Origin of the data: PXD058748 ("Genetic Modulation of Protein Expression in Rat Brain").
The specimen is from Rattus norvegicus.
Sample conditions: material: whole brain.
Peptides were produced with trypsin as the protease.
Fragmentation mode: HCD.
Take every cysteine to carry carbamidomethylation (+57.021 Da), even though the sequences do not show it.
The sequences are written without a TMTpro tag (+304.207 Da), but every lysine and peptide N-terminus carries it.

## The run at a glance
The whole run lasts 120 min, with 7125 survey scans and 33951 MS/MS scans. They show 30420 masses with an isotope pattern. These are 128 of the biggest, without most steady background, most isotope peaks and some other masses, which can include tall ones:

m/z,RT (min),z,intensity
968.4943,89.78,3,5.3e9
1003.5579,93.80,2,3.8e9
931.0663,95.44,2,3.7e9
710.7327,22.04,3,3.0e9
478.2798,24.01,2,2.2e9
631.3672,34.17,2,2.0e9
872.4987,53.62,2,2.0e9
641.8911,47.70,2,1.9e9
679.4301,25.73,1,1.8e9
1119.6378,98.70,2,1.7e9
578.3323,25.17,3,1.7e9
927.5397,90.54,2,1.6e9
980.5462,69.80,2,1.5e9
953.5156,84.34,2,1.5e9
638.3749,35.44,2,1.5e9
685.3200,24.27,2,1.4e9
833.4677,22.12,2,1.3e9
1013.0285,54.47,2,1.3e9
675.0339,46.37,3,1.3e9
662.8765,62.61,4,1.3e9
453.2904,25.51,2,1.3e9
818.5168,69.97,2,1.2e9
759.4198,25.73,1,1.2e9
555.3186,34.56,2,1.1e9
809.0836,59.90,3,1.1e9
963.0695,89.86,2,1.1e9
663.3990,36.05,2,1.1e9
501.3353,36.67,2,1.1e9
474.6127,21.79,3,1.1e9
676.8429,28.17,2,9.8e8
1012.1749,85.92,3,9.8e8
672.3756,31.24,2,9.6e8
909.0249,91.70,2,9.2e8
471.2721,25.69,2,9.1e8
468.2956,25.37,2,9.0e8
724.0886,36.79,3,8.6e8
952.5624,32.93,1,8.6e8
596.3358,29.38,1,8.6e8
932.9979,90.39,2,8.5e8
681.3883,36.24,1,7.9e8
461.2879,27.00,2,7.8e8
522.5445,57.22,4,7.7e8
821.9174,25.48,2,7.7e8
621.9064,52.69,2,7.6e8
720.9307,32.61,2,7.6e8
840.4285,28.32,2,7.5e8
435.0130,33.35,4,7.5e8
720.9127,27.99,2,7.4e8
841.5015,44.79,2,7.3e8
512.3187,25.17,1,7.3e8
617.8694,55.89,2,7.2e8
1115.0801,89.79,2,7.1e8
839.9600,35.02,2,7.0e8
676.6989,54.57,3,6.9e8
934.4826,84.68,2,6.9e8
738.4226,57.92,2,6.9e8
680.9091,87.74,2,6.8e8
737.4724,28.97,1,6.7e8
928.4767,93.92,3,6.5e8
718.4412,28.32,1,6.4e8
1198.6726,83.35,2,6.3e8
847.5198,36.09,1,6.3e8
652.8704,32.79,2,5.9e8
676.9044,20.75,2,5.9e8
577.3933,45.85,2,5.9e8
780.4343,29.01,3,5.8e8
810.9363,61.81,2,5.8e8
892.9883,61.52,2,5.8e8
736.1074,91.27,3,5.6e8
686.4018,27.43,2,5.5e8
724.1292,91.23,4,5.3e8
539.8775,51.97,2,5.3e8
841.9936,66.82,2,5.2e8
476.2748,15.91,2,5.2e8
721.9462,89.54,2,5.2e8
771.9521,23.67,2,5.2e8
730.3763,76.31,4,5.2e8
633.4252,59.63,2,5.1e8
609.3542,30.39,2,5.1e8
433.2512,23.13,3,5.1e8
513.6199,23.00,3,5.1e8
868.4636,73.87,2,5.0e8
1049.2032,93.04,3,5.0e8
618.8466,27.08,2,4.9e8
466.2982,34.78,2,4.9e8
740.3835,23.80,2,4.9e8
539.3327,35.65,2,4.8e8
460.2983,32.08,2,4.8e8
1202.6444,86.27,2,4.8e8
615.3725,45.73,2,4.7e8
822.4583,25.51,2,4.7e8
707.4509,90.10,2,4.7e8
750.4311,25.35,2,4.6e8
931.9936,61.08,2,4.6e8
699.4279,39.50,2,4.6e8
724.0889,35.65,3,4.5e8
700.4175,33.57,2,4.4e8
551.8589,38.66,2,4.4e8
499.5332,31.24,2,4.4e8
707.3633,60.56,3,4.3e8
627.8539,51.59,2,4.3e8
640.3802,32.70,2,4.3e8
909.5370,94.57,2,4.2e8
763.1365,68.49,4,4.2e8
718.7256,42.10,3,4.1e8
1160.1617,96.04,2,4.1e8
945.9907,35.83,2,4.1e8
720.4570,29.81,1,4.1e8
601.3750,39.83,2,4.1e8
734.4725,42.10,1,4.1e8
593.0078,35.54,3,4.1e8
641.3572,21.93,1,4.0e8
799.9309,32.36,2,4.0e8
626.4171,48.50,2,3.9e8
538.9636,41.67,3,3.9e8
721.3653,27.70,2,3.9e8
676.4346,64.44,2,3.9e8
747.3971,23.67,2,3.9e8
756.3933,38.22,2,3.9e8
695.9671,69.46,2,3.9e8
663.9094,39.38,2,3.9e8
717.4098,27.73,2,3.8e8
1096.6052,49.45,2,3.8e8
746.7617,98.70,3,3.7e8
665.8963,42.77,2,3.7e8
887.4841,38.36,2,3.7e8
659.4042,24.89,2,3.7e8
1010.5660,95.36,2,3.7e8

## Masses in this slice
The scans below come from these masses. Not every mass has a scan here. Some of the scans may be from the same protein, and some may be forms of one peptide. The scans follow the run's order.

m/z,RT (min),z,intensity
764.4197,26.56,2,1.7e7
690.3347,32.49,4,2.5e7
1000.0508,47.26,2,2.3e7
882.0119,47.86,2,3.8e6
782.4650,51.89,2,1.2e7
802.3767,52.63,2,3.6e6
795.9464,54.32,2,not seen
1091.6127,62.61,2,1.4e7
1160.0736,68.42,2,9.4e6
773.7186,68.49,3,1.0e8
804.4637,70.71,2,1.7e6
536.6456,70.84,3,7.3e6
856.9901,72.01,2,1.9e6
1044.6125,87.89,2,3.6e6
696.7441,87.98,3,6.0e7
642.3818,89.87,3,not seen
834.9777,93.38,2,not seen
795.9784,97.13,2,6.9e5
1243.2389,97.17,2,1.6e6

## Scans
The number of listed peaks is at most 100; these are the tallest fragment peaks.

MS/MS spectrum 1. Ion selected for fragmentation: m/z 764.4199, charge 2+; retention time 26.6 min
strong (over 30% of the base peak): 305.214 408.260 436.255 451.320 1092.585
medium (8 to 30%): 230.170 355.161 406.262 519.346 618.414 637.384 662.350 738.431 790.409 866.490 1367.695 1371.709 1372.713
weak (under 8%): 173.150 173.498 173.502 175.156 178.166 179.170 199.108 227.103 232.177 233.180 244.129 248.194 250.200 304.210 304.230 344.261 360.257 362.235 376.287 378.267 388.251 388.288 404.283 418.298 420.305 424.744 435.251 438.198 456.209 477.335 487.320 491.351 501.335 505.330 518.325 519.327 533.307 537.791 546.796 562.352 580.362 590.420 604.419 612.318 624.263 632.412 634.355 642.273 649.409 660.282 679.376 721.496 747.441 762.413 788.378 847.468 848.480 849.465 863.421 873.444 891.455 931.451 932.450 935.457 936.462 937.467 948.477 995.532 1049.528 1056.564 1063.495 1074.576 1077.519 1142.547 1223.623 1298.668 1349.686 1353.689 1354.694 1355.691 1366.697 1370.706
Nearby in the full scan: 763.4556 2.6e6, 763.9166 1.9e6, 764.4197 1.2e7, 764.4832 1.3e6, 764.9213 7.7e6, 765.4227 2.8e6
Match: MPEQTGEK (99%)
From: Large ribosomal subunit protein eL30 (Rpl30, P62890)
Fragment assignments: y1 = 451.320; y2 = 580.362; y3 = 637.384; y4 = 738.431; y5 = 866.490; y6 = 995.532; y7 = 1092.585; y7^2 = 546.796; b1 = 436.255; b2 = 533.307; b3 = 662.350; b4 = 790.409; b5 = 891.455; b6 = 948.477; b7 = 1077.519; y2-H2O = 562.352; y5-H2O = 848.480; y5-NH3 = 849.465; y5-H2O^2 = 424.744; y7-H2O = 1074.576; y7-H2O^2 = 537.791; b5-H2O = 873.444; b6-NH3 = 931.451; a1 = 408.260; a3 = 634.355; a4 = 762.413; a7 = 1049.528; internal PE-CO = 199.108; internal PE = 227.103; internal PEQ = 355.161; internal PEQT = 456.209; internal PEQTGE = 642.273; whole tag = 305.214

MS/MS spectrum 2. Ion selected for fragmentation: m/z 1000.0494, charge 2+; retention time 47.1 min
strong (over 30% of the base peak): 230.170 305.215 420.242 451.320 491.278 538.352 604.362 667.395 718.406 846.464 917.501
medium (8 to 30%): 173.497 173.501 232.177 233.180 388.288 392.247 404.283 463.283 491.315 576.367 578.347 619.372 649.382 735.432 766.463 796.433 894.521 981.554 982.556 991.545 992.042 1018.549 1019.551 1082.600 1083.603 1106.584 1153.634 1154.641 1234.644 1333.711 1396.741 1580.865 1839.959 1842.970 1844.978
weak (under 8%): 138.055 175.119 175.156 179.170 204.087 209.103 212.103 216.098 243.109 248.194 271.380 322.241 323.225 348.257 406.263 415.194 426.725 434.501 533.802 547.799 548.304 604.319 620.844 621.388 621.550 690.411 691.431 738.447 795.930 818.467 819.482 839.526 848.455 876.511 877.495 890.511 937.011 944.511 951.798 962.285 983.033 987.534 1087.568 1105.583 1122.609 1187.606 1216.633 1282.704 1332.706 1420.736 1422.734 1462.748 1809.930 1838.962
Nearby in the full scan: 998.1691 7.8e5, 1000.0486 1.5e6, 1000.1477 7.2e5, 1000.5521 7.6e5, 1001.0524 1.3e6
Match: DALNQATSQVESK (99%)
From: Ribosome-binding protein 1 (Rrbp1, F1M853)
Fragment assignments: y1 = 451.320; y2 = 538.352; y3 = 667.395; y4 = 766.463; y5 = 894.521; y6 = 981.554; y7 = 1082.600; y8 = 1153.634; b1 = 420.242; b2 = 491.278; b3 = 604.362; b4 = 718.406; b5 = 846.464; b6 = 917.501; b7 = 1018.549; b8 = 1105.583; b10 = 1332.706; y3-H2O = 649.382; y5-H2O = 876.511; y5-NH3 = 877.495; b8-H2O = 1087.568; a1 = 392.247; a2 = 463.283; a3 = 576.367; a4 = 690.411; a5 = 818.467; parent-NH3^2 = 991.545; internal SQ = 216.098; internal NQ = 243.109; internal NQAT = 415.194; whole tag = 305.215; parent-NH3^2+i = 992.042; b7+i = 1019.551; b10+i = 1333.711

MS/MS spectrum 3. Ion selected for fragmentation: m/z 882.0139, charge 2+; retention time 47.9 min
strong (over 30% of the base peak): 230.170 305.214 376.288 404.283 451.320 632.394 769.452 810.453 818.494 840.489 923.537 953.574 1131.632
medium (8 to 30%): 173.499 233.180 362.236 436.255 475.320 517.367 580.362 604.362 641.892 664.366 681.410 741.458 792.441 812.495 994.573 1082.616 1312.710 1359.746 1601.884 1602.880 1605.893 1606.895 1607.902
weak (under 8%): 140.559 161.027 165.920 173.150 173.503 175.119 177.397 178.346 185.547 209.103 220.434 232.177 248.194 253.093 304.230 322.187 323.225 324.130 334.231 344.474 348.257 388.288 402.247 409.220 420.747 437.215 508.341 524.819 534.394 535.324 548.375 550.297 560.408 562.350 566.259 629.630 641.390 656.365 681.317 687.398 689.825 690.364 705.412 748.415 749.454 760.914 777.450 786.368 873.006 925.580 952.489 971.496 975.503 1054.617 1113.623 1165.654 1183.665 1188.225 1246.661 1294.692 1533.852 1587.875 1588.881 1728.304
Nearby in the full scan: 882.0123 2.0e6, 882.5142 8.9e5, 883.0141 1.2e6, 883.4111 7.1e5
Match: VIDHAIETEK (99%)
From: Spectrin beta chain (LOC314251, A6HCB4)
Fragment assignments: y1 = 451.320; y2 = 580.362; y3 = 681.410; y4 = 810.453; y5 = 923.537; y6 = 994.573; y7 = 1131.632; y8 = 1246.661; y9 = 1359.746; b1 = 404.283; b2 = 517.367; b3 = 632.394; b4 = 769.452; b5 = 840.489; b5^2 = 420.747; b6 = 953.574; b7 = 1082.616; b8 = 1183.665; b9 = 1312.710; y2-H2O = 562.350; y4-H2O = 792.441; y7-H2O = 1113.623; b8-H2O = 1165.654; b9-H2O = 1294.692; a1 = 376.288; a4 = 741.458; a5 = 812.495; a6 = 925.580; a7 = 1054.617; parent-H2O^2 = 873.006; internal HA = 209.103; internal DH = 253.093; internal HAI = 322.187; internal DHA = 324.130; internal IDHA = 437.215; whole tag = 305.214

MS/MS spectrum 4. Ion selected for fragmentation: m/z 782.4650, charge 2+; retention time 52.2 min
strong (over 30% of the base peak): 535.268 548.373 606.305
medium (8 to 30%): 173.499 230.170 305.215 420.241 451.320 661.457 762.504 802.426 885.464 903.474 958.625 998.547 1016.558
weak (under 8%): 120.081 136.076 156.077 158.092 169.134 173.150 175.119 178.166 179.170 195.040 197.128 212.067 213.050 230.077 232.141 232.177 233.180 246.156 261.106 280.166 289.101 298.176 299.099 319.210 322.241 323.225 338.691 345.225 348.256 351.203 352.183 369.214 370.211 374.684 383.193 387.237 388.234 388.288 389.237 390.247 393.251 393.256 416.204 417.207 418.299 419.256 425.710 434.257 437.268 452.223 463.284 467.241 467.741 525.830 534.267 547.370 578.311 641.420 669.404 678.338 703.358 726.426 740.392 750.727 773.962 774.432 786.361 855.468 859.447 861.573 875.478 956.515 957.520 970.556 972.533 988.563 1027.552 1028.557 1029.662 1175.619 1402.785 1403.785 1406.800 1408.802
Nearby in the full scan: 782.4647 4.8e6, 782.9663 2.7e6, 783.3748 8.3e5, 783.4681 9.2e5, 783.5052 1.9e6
Match: DDAPVTLPK (99%)
From: Amyloid beta precursor like protein 1 (Aplp1, A6J9X4)
Fragment assignments: y1 = 451.320; y2 = 548.373; y3 = 661.457; y4 = 762.504; y5 = 861.573; y6 = 958.625; y7 = 1029.662; b1 = 420.241; b2 = 535.268; b3 = 606.305; b4 = 703.358; b5 = 802.426; b6 = 903.474; b7 = 1016.558; b6-H2O = 885.464; b7-H2O = 998.547; a3 = 578.311; a5 = 774.432; a6 = 875.478; a7 = 988.563; internal PV-CO = 169.134; internal PV = 197.128; internal PVT-H2O = 280.166; internal PVT = 298.176; internal APVT = 369.214; internal DAPV = 383.193; whole tag = 305.215

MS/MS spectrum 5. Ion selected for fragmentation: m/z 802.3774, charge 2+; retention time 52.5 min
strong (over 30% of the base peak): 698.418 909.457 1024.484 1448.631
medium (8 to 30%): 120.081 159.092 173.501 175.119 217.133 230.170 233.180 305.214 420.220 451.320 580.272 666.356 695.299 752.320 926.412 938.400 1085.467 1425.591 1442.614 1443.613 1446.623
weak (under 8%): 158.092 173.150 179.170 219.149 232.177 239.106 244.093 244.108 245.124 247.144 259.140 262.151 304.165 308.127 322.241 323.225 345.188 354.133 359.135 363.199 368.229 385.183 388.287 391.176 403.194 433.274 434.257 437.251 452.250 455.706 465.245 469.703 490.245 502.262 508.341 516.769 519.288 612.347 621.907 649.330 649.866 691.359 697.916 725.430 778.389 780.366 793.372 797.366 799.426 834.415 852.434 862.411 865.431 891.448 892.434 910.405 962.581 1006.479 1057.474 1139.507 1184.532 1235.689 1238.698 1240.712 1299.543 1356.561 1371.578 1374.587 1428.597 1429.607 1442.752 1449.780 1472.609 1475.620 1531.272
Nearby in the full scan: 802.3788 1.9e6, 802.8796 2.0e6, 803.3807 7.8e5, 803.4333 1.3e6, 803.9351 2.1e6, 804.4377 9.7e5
Match: CDDGWFVGTSR (99%)
From: Sorbin and SH3 domain-containing protein 2 (Sorbs2, O35413) (or a close relative)
Fragment assignments: y1 = 175.119; y2 = 262.151; y3 = 363.199; y4 = 420.220; y5 = 519.288; y6 = 666.356; y7 = 852.434; y8 = 909.457; y9 = 1024.484; y10 = 1139.507; b1 = 465.245; b2 = 580.272; b3 = 695.299; b4 = 752.320; b5 = 938.400; b6 = 1085.467; b7 = 1184.532; y1-NH3 = 158.092; y2-NH3 = 245.124; y3-H2O = 345.188; y4-NH3 = 403.194; y5-NH3 = 502.262; y6-NH3 = 649.330; y8-H2O = 891.448; y8-NH3 = 892.434; y9-H2O = 1006.479; a1 = 437.251; a5 = 910.405; a6 = 1057.474; parent-H2O^2 = 793.372; internal FV-CO = 219.149; internal GW = 244.108; internal FV = 247.144; internal FVG = 304.165; internal DGW = 359.135; internal GWF = 391.176; internal GWFV = 490.245; immonium F = 120.081; immonium W = 159.092; whole tag = 305.214

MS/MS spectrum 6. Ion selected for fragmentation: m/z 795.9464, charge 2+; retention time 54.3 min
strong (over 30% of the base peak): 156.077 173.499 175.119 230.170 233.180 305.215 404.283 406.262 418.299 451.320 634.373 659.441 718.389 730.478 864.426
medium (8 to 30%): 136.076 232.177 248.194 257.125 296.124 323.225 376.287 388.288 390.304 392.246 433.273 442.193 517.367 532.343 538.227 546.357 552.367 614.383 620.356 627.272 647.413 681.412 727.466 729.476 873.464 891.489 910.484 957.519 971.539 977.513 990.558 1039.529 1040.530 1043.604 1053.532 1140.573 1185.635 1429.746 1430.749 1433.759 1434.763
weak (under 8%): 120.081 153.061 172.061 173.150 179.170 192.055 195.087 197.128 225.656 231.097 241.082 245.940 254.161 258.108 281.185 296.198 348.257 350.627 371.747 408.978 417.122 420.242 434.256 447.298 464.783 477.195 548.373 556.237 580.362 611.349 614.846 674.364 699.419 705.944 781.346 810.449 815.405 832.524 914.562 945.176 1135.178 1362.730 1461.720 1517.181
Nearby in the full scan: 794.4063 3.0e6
Match: TLDFEETK (80%); or none of these (20%)
From: Protocadherin gamma subfamily B, 7 (Pcdhgc5, A0A8I6G1R8), if the peptide is right
Fragment assignments: y1 = 451.320; y2 = 552.367; y3 = 681.412; y4 = 810.449; y5 = 957.519; y7 = 1185.635; b1 = 406.262; b3 = 634.373; b5 = 910.484; b6 = 1039.529; b7 = 1140.573; immonium F = 120.081; whole tag = 305.215; b6+i = 1040.530

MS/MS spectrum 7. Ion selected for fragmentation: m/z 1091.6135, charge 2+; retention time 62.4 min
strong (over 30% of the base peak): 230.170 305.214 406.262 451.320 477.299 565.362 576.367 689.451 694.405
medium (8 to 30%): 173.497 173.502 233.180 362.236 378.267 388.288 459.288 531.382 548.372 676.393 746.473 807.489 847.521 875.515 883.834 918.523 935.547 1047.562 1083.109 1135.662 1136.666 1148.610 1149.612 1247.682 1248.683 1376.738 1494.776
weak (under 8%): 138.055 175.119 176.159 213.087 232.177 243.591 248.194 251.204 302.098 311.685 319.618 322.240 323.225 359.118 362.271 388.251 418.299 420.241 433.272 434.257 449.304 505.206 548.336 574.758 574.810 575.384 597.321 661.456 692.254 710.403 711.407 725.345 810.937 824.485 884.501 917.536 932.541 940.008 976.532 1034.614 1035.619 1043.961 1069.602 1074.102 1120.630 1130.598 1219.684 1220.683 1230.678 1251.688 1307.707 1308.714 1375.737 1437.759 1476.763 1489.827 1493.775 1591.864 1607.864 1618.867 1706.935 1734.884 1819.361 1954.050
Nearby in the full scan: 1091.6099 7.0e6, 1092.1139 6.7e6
Match: TAVLGEGDTVQLENK (99%)
From: Pirin (Pir, Q5M827)
Fragment assignments: y1 = 451.320; y2 = 565.362; y3 = 694.405; y4 = 807.489; y5 = 935.547; y6 = 1034.614; y7 = 1135.662; y9 = 1307.707; y11 = 1493.775; b1 = 406.262; b2 = 477.299; b3 = 576.367; b4 = 689.451; b5 = 746.473; b6 = 875.515; b7 = 932.541; b8 = 1047.562; b9 = 1148.610; b10 = 1247.682; b11 = 1375.737; y2-NH3 = 548.336; y3-H2O = 676.393; y5-H2O = 917.536; y5-NH3 = 918.523; b2-H2O = 459.288; b9-H2O = 1130.598; a1 = 378.267; a2 = 449.304; a3 = 548.372; a4 = 661.456; a6 = 847.521; a10 = 1219.684; parent-NH3^2 = 1083.109; internal EGD = 302.098; internal GEGD = 359.118; whole tag = 305.214; y7+i = 1136.666; a10+i = 1220.683; b10+i = 1248.683; y9+i = 1308.714; b11+i = 1376.738

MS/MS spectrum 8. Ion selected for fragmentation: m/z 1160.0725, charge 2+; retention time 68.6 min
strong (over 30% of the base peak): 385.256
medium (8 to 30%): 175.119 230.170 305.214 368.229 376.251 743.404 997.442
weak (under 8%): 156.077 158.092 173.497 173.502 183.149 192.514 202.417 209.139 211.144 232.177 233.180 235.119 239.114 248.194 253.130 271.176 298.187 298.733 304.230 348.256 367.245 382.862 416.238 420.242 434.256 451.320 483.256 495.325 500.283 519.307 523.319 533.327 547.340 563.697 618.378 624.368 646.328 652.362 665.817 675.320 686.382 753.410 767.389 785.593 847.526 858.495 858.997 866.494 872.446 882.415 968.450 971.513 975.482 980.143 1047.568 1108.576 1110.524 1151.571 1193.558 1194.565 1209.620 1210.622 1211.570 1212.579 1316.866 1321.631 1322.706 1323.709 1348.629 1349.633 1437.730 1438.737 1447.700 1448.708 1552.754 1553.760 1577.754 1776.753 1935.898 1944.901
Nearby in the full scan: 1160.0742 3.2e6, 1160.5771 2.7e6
Match: AFEDDDITHVEGSVDPIR (99%)
From: Obg-like ATPase 1 (Ola1, A0JPJ7)
Fragment assignments: y1 = 175.119; y3 = 385.256; y4 = 500.283; y6 = 686.382; y7 = 743.404; y8 = 872.446; y9 = 971.513; y10 = 1108.576; y11 = 1209.620; y12 = 1322.706; y13 = 1437.730; y14 = 1552.754; b1 = 376.251; b2 = 523.319; b3 = 652.362; b4 = 767.389; b5 = 882.415; b6 = 997.442; b7 = 1110.524; b8 = 1211.570; b9 = 1348.629; b10 = 1447.700; y1-NH3 = 158.092; y2-NH3 = 271.176; y3-H2O = 367.245; y3-NH3 = 368.229; y4-NH3 = 483.256; b8-H2O = 1193.558; b9-H2O^2 = 665.817; a1 = 348.256; a2 = 495.325; a3 = 624.368; parent-NH3^2 = 1151.571; internal PI-CO = 183.149; internal PI = 211.144; internal TH = 239.114; whole tag = 305.214; b8-H2O+i = 1194.565; b8+i = 1212.579; b9+i = 1349.633; b10+i = 1448.708

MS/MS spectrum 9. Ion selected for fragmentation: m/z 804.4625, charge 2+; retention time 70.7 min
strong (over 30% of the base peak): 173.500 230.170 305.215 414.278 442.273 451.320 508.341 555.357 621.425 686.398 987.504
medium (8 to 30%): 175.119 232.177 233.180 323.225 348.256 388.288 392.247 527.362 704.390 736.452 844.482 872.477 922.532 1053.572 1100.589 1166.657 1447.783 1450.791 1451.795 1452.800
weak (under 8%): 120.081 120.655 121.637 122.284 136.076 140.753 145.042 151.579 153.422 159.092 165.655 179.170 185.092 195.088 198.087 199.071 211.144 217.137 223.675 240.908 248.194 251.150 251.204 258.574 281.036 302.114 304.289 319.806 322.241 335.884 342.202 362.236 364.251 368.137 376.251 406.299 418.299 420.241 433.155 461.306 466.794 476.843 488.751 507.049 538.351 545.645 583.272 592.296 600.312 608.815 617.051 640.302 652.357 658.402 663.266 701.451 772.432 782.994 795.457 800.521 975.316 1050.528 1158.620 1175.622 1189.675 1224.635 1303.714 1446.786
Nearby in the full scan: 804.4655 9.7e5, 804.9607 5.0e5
Match: HLMWDLGK (99%)
From: Succinate dehydrogenase cytochrome b560 subunit, mitochondrial (Sdhc, F7FI92)
Fragment assignments: y1 = 451.320; y2 = 508.341; y3 = 621.425; y4 = 736.452; y5 = 922.532; y6 = 1053.572; y7 = 1166.657; b1 = 442.273; b2 = 555.357; b3 = 686.398; b4 = 872.477; b5 = 987.504; b6 = 1100.589; a1 = 414.278; a2 = 527.362; a3 = 658.402; a4 = 844.482; parent-H2O^2 = 795.457; internal WD = 302.114; internal MWD = 433.155; immonium W = 159.092; whole tag = 305.215

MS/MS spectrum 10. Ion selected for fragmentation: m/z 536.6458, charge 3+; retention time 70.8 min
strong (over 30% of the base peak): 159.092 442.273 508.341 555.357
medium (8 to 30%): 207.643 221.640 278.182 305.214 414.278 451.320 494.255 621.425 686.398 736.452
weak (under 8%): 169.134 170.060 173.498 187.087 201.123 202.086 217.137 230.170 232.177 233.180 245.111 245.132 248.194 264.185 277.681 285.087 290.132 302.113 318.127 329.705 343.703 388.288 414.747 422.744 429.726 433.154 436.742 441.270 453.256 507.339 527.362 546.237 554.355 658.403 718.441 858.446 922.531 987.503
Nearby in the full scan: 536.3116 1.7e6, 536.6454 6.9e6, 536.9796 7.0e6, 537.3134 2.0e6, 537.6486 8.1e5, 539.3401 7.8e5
Same neutral mass as scan 9, at another charge and at about the same time. Recurring here: scan 9's b2, b3, b5, y1, y2, y3, y4 and y5.
Match: HLMWDLGK (99%)
From: Succinate dehydrogenase cytochrome b560 subunit, mitochondrial (Sdhc, F7FI92)
Fragment assignments: y1 = 451.320; y2 = 508.341; y3 = 621.425; y4 = 736.452; y5 = 922.531; b1 = 442.273; b1^2 = 221.640; b2 = 555.357; b2^2 = 278.182; b3 = 686.398; b3^2 = 343.703; b4^2 = 436.742; b5 = 987.503; b5^2 = 494.255; y4-H2O = 718.441; y5-NH3^2 = 453.256; a1 = 414.278; a2 = 527.362; a3 = 658.403; internal LM-CO = 217.137; internal LM = 245.132; internal MW-CO = 290.132; internal WD = 302.113; internal MW = 318.127; internal MWD = 433.154; internal LMWD = 546.237; immonium W = 159.092; whole tag = 305.214

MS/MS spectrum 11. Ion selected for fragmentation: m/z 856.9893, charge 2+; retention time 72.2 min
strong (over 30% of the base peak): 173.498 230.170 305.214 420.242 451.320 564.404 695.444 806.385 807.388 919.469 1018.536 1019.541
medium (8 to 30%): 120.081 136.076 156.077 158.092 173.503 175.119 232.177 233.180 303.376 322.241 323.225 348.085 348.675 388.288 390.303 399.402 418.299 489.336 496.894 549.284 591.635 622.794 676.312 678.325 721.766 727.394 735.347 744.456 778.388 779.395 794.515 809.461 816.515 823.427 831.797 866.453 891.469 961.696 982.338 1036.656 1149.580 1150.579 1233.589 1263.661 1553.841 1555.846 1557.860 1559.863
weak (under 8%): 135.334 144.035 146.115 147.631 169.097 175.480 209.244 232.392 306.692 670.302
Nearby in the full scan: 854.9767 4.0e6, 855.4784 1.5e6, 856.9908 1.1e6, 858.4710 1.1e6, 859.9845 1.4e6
Match: DEEGAIVMLK (99%)
From: Spectrin beta chain (LOC314251, A6HCB4)
Fragment assignments: y1 = 451.320; y2 = 564.404; y3 = 695.444; y4 = 794.515; b1 = 420.242; b2 = 549.284; b3 = 678.325; b4 = 735.347; b5 = 806.385; b6 = 919.469; b7 = 1018.536; b8 = 1149.580; a5 = 778.388; a6 = 891.469; whole tag = 305.214; b5+i = 807.388; b8+i = 1150.579

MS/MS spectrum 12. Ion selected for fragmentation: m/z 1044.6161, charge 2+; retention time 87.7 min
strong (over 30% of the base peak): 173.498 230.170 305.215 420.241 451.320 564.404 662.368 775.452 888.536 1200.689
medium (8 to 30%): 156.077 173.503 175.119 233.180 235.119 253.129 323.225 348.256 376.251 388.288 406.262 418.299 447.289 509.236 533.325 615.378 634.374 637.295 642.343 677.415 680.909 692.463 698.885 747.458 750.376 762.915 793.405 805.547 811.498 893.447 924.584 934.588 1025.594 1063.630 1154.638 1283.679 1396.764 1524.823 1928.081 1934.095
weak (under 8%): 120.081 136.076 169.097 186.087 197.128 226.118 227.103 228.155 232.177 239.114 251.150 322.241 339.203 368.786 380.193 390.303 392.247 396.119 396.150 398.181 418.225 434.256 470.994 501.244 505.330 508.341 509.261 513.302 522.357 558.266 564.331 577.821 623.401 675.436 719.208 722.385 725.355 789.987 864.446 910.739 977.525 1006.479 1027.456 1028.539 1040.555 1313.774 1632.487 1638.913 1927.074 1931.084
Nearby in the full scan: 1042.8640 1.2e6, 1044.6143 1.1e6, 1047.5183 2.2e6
Match: DIEIIHEELQLK (99%)
From: Obg-like ATPase 1 (Ola1, A0JPJ7)
Fragment assignments: y1 = 451.320; y2 = 564.404; y3 = 692.463; y4 = 805.547; y5 = 934.588; y6 = 1063.630; y7 = 1200.689; y8 = 1313.774; b1 = 420.241; b2 = 533.325; b3 = 662.368; b4 = 775.452; b5 = 888.536; b6 = 1025.594; b6^2 = 513.302; b7 = 1154.638; b7^2 = 577.821; b8 = 1283.679; b8^2 = 642.343; b9 = 1396.764; b9^2 = 698.885; b10 = 1524.823; b10^2 = 762.915; y3-NH3 = 675.436; a1 = 392.247; a2 = 505.330; a3 = 634.374; a4 = 747.458; internal IH = 251.150; internal IHE = 380.193; internal HEE = 396.150; internal IHEE = 509.236; whole tag = 305.215

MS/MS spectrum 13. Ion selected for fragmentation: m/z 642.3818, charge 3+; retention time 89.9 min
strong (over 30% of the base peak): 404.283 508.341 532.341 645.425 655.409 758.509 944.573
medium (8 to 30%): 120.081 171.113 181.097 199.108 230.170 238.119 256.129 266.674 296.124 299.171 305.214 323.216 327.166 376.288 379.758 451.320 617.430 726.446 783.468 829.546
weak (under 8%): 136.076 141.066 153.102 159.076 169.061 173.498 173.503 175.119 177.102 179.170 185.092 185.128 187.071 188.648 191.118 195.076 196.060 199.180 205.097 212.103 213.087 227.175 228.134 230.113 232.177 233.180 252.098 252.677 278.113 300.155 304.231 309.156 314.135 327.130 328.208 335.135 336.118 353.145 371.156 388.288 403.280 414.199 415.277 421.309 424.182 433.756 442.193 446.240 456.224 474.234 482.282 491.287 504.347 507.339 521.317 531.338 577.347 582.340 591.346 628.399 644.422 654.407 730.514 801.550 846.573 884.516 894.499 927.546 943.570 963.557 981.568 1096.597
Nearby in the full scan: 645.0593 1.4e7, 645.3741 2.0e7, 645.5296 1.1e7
Match: VQLLADPTGAFGK (99%)
From: Peroxiredoxin-5, mitochondrial (Prdx5, Q9R063)
Fragment assignments: y1 = 451.320; y2 = 508.341; y3 = 655.409; y3^2 = 328.208; y4 = 726.446; y5 = 783.468; y6 = 884.516; y7 = 981.568; y7^2 = 491.287; y8 = 1096.597; b1 = 404.283; b2 = 532.341; b3 = 645.425; b4 = 758.509; b5 = 829.546; b6 = 944.573; y6-H2O^2 = 433.756; y7-H2O = 963.557; y7-H2O^2 = 482.282; b3-NH3 = 628.399; b6-NH3 = 927.546; a1 = 376.288; a2 = 504.347; a3 = 617.430; a4 = 730.514; a5 = 801.550; internal TG-H2O = 141.066; internal TG = 159.076; internal PT-CO = 171.113; internal FG-CO = 177.102; internal PT-H2O = 181.097; internal DP-CO = 185.092; internal LA = 185.128; internal AD = 187.071; internal PT = 199.108; internal LL-CO = 199.180; internal FG = 205.097; internal TGA-H2O = 212.103; internal DP = 213.087; internal LL = 227.175; internal TGA = 230.113; internal PTG-H2O = 238.119; internal PTG = 256.129; internal DPT-H2O = 296.124; internal LAD = 300.155; internal DPT = 314.135; internal PTGA = 327.166; internal DPTG = 371.156; internal PTGAF = 474.234; immonium F = 120.081; whole tag = 305.214

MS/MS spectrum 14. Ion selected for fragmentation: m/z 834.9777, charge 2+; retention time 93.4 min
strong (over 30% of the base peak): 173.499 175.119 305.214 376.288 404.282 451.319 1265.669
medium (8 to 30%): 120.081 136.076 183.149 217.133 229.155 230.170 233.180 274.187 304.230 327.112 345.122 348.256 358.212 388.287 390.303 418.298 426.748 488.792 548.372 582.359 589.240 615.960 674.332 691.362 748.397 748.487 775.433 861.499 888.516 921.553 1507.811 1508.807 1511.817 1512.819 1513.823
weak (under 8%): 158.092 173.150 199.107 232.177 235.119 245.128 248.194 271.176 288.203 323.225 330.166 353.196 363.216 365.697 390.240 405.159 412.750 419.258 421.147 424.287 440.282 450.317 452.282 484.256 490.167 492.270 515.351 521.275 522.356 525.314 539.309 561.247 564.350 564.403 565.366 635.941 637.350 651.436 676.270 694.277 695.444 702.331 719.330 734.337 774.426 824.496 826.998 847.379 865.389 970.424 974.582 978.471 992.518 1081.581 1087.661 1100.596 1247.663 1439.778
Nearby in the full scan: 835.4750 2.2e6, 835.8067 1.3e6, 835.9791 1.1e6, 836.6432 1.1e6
Match: VPSCPFIYIIR (90%)
From: Nuclear pore complex protein Nup85 (Nup85, Q4QQS8)
Fragment assignments: y1 = 175.119; y2 = 288.203; y4 = 564.350; y6 = 824.496; y6^2 = 412.750; y7 = 921.553; y8 = 1081.581; y10 = 1265.669; b1 = 404.282; b4 = 748.397; b6 = 992.518; y1-NH3 = 158.092; y2-NH3 = 271.176; y10-H2O = 1247.663; a1 = 376.288; internal PSC-H2O = 327.112; internal PSC = 345.122; internal PFI = 358.212; internal IYI = 390.240; internal CPF = 405.159; internal PFIY = 521.275; internal PSCPF = 589.240; internal PSCPFI = 702.331; immonium F = 120.081; immonium Y = 136.076; whole tag = 305.214

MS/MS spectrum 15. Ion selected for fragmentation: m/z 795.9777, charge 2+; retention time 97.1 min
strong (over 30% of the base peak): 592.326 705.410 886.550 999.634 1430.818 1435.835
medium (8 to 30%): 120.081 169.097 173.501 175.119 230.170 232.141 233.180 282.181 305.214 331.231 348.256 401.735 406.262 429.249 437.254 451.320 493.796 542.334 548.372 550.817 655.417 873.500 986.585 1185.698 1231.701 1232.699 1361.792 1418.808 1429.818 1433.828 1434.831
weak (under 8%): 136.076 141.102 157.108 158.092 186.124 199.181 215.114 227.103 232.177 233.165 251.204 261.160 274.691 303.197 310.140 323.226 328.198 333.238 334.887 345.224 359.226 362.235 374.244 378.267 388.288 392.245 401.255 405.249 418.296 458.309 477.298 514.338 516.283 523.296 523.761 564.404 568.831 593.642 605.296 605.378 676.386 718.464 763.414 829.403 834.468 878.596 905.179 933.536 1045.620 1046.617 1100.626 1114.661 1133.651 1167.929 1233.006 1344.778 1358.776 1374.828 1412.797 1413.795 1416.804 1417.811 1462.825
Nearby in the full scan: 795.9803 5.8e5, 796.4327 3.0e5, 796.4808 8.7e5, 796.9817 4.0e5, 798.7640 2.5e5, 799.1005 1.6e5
Match: TADIPALFLLGR (99%)
From: Protease-associated domain-containing protein 1 (Pradc1, A6IAR8)
Fragment assignments: y1 = 175.119; y2 = 232.141; y3 = 345.224; y4 = 458.309; y5 = 605.378; y6 = 718.464; y8 = 886.550; y9 = 999.634; y10 = 1114.661; y11 = 1185.698; b1 = 406.262; b2 = 477.298; b3 = 592.326; b4 = 705.410; b6 = 873.500; b7 = 986.585; b8 = 1133.651; y1-H2O = 157.108; y1-NH3 = 158.092; y2-NH3 = 215.114; y3-NH3 = 328.198; a1 = 378.267; internal IPA = 282.181; internal LFL = 374.244; internal PALF = 429.249; internal PALFL = 542.334; internal PALFLL = 655.417; immonium F = 120.081; whole tag = 305.214

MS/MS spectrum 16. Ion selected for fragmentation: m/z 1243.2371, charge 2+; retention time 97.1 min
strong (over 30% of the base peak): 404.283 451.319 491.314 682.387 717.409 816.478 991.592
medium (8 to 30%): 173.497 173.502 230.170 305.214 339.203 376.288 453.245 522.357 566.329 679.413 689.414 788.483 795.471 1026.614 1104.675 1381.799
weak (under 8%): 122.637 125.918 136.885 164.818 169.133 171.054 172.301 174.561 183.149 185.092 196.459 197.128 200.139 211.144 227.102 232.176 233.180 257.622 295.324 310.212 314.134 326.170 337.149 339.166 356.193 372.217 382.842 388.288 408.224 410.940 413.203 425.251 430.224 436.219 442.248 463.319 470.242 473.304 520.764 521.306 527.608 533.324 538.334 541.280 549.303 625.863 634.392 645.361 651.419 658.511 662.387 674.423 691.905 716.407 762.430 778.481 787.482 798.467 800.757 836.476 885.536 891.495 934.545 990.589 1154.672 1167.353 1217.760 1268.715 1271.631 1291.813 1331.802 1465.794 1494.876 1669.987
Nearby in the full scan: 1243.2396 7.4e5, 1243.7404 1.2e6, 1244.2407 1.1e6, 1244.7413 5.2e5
Match: VSPEVPLQNILPVICAK (99%)
From: Protein cordon-bleu (Cobl, D3ZUI5)
Fragment assignments: y1 = 451.319; y2 = 522.357; y3 = 682.387; y4 = 795.471; y6 = 991.592; y7 = 1104.675; y8 = 1217.760; y9 = 1331.802; y12 = 1669.987; b1 = 404.283; b2 = 491.314; b4 = 717.409; b5 = 816.478; b7 = 1026.614; b8 = 1154.672; b9 = 1268.715; b10 = 1381.799; b11 = 1494.876; b2-H2O = 473.304; b5-H2O = 798.467; a1 = 376.288; a2 = 463.319; a4 = 689.414; a5 = 788.483; internal VP-CO = 169.133; internal PL-CO = 183.149; internal SP = 185.092; internal VP = 197.128; internal PL = 211.144; internal PE = 227.102; internal VPL = 310.212; internal SPE = 314.134; internal PEV = 326.170; internal PLQ = 339.203; internal LQN = 356.193; internal SPEV = 413.203; internal PLQN = 453.245; internal PVIC = 470.242; internal PVICA = 541.280; internal PLQNI = 566.329; internal PLQNIL = 679.413; whole tag = 305.214

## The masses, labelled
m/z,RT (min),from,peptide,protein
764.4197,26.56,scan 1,MPEQTGEK,Rpl30
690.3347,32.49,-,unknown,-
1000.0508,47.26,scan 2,DALNQATSQVESK,Rrbp1
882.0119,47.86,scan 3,VIDHAIETEK,Spectrin beta chain (A6HCB4)
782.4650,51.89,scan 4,DDAPVTLPK,Aplp1
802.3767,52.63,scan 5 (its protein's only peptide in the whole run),CDDGWFVGTSR,Sorbs2 (or a close relative) (rests on one peptide)
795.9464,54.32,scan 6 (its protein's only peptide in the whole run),TLDFEETK (uncertain),"Pcdhgc5, if the peptide is right (rests on one peptide)"
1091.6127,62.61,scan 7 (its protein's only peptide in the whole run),TAVLGEGDTVQLENK,Pir (rests on one peptide)
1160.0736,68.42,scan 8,AFEDDDITHVEGSVDPIR,Ola1
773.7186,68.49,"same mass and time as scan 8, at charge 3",AFEDDDITHVEGSVDPIR,Ola1
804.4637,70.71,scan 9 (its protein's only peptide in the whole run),HLMWDLGK,Sdhc (rests on one peptide)
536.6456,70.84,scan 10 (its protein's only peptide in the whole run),HLMWDLGK,Sdhc (rests on one peptide)
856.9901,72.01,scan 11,DEEGAIVMLK,Spectrin beta chain (A6HCB4)
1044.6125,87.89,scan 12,DIEIIHEELQLK,Ola1
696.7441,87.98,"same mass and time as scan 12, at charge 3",DIEIIHEELQLK,Ola1
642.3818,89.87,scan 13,VQLLADPTGAFGK,Prdx5
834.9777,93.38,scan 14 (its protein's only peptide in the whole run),VPSCPFIYIIR,Nup85 (rests on one peptide)
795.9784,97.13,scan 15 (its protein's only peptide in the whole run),TADIPALFLLGR,Pradc1 (rests on one peptide)
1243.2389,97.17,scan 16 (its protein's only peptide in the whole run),VSPEVPLQNILPVICAK,Cobl (rests on one peptide)

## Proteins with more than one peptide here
- Scans 3 and 11: 2 peptides of Spectrin beta chain (LOC314251, A6HCB4). These scans cover residues 293-302 and 1625-1634 of its 2347 residues.
- Scans 8 and 12: 2 peptides of Obg-like ATPase 1 (Ola1, A0JPJ7). These scans cover residues 126-155 of its 396 residues.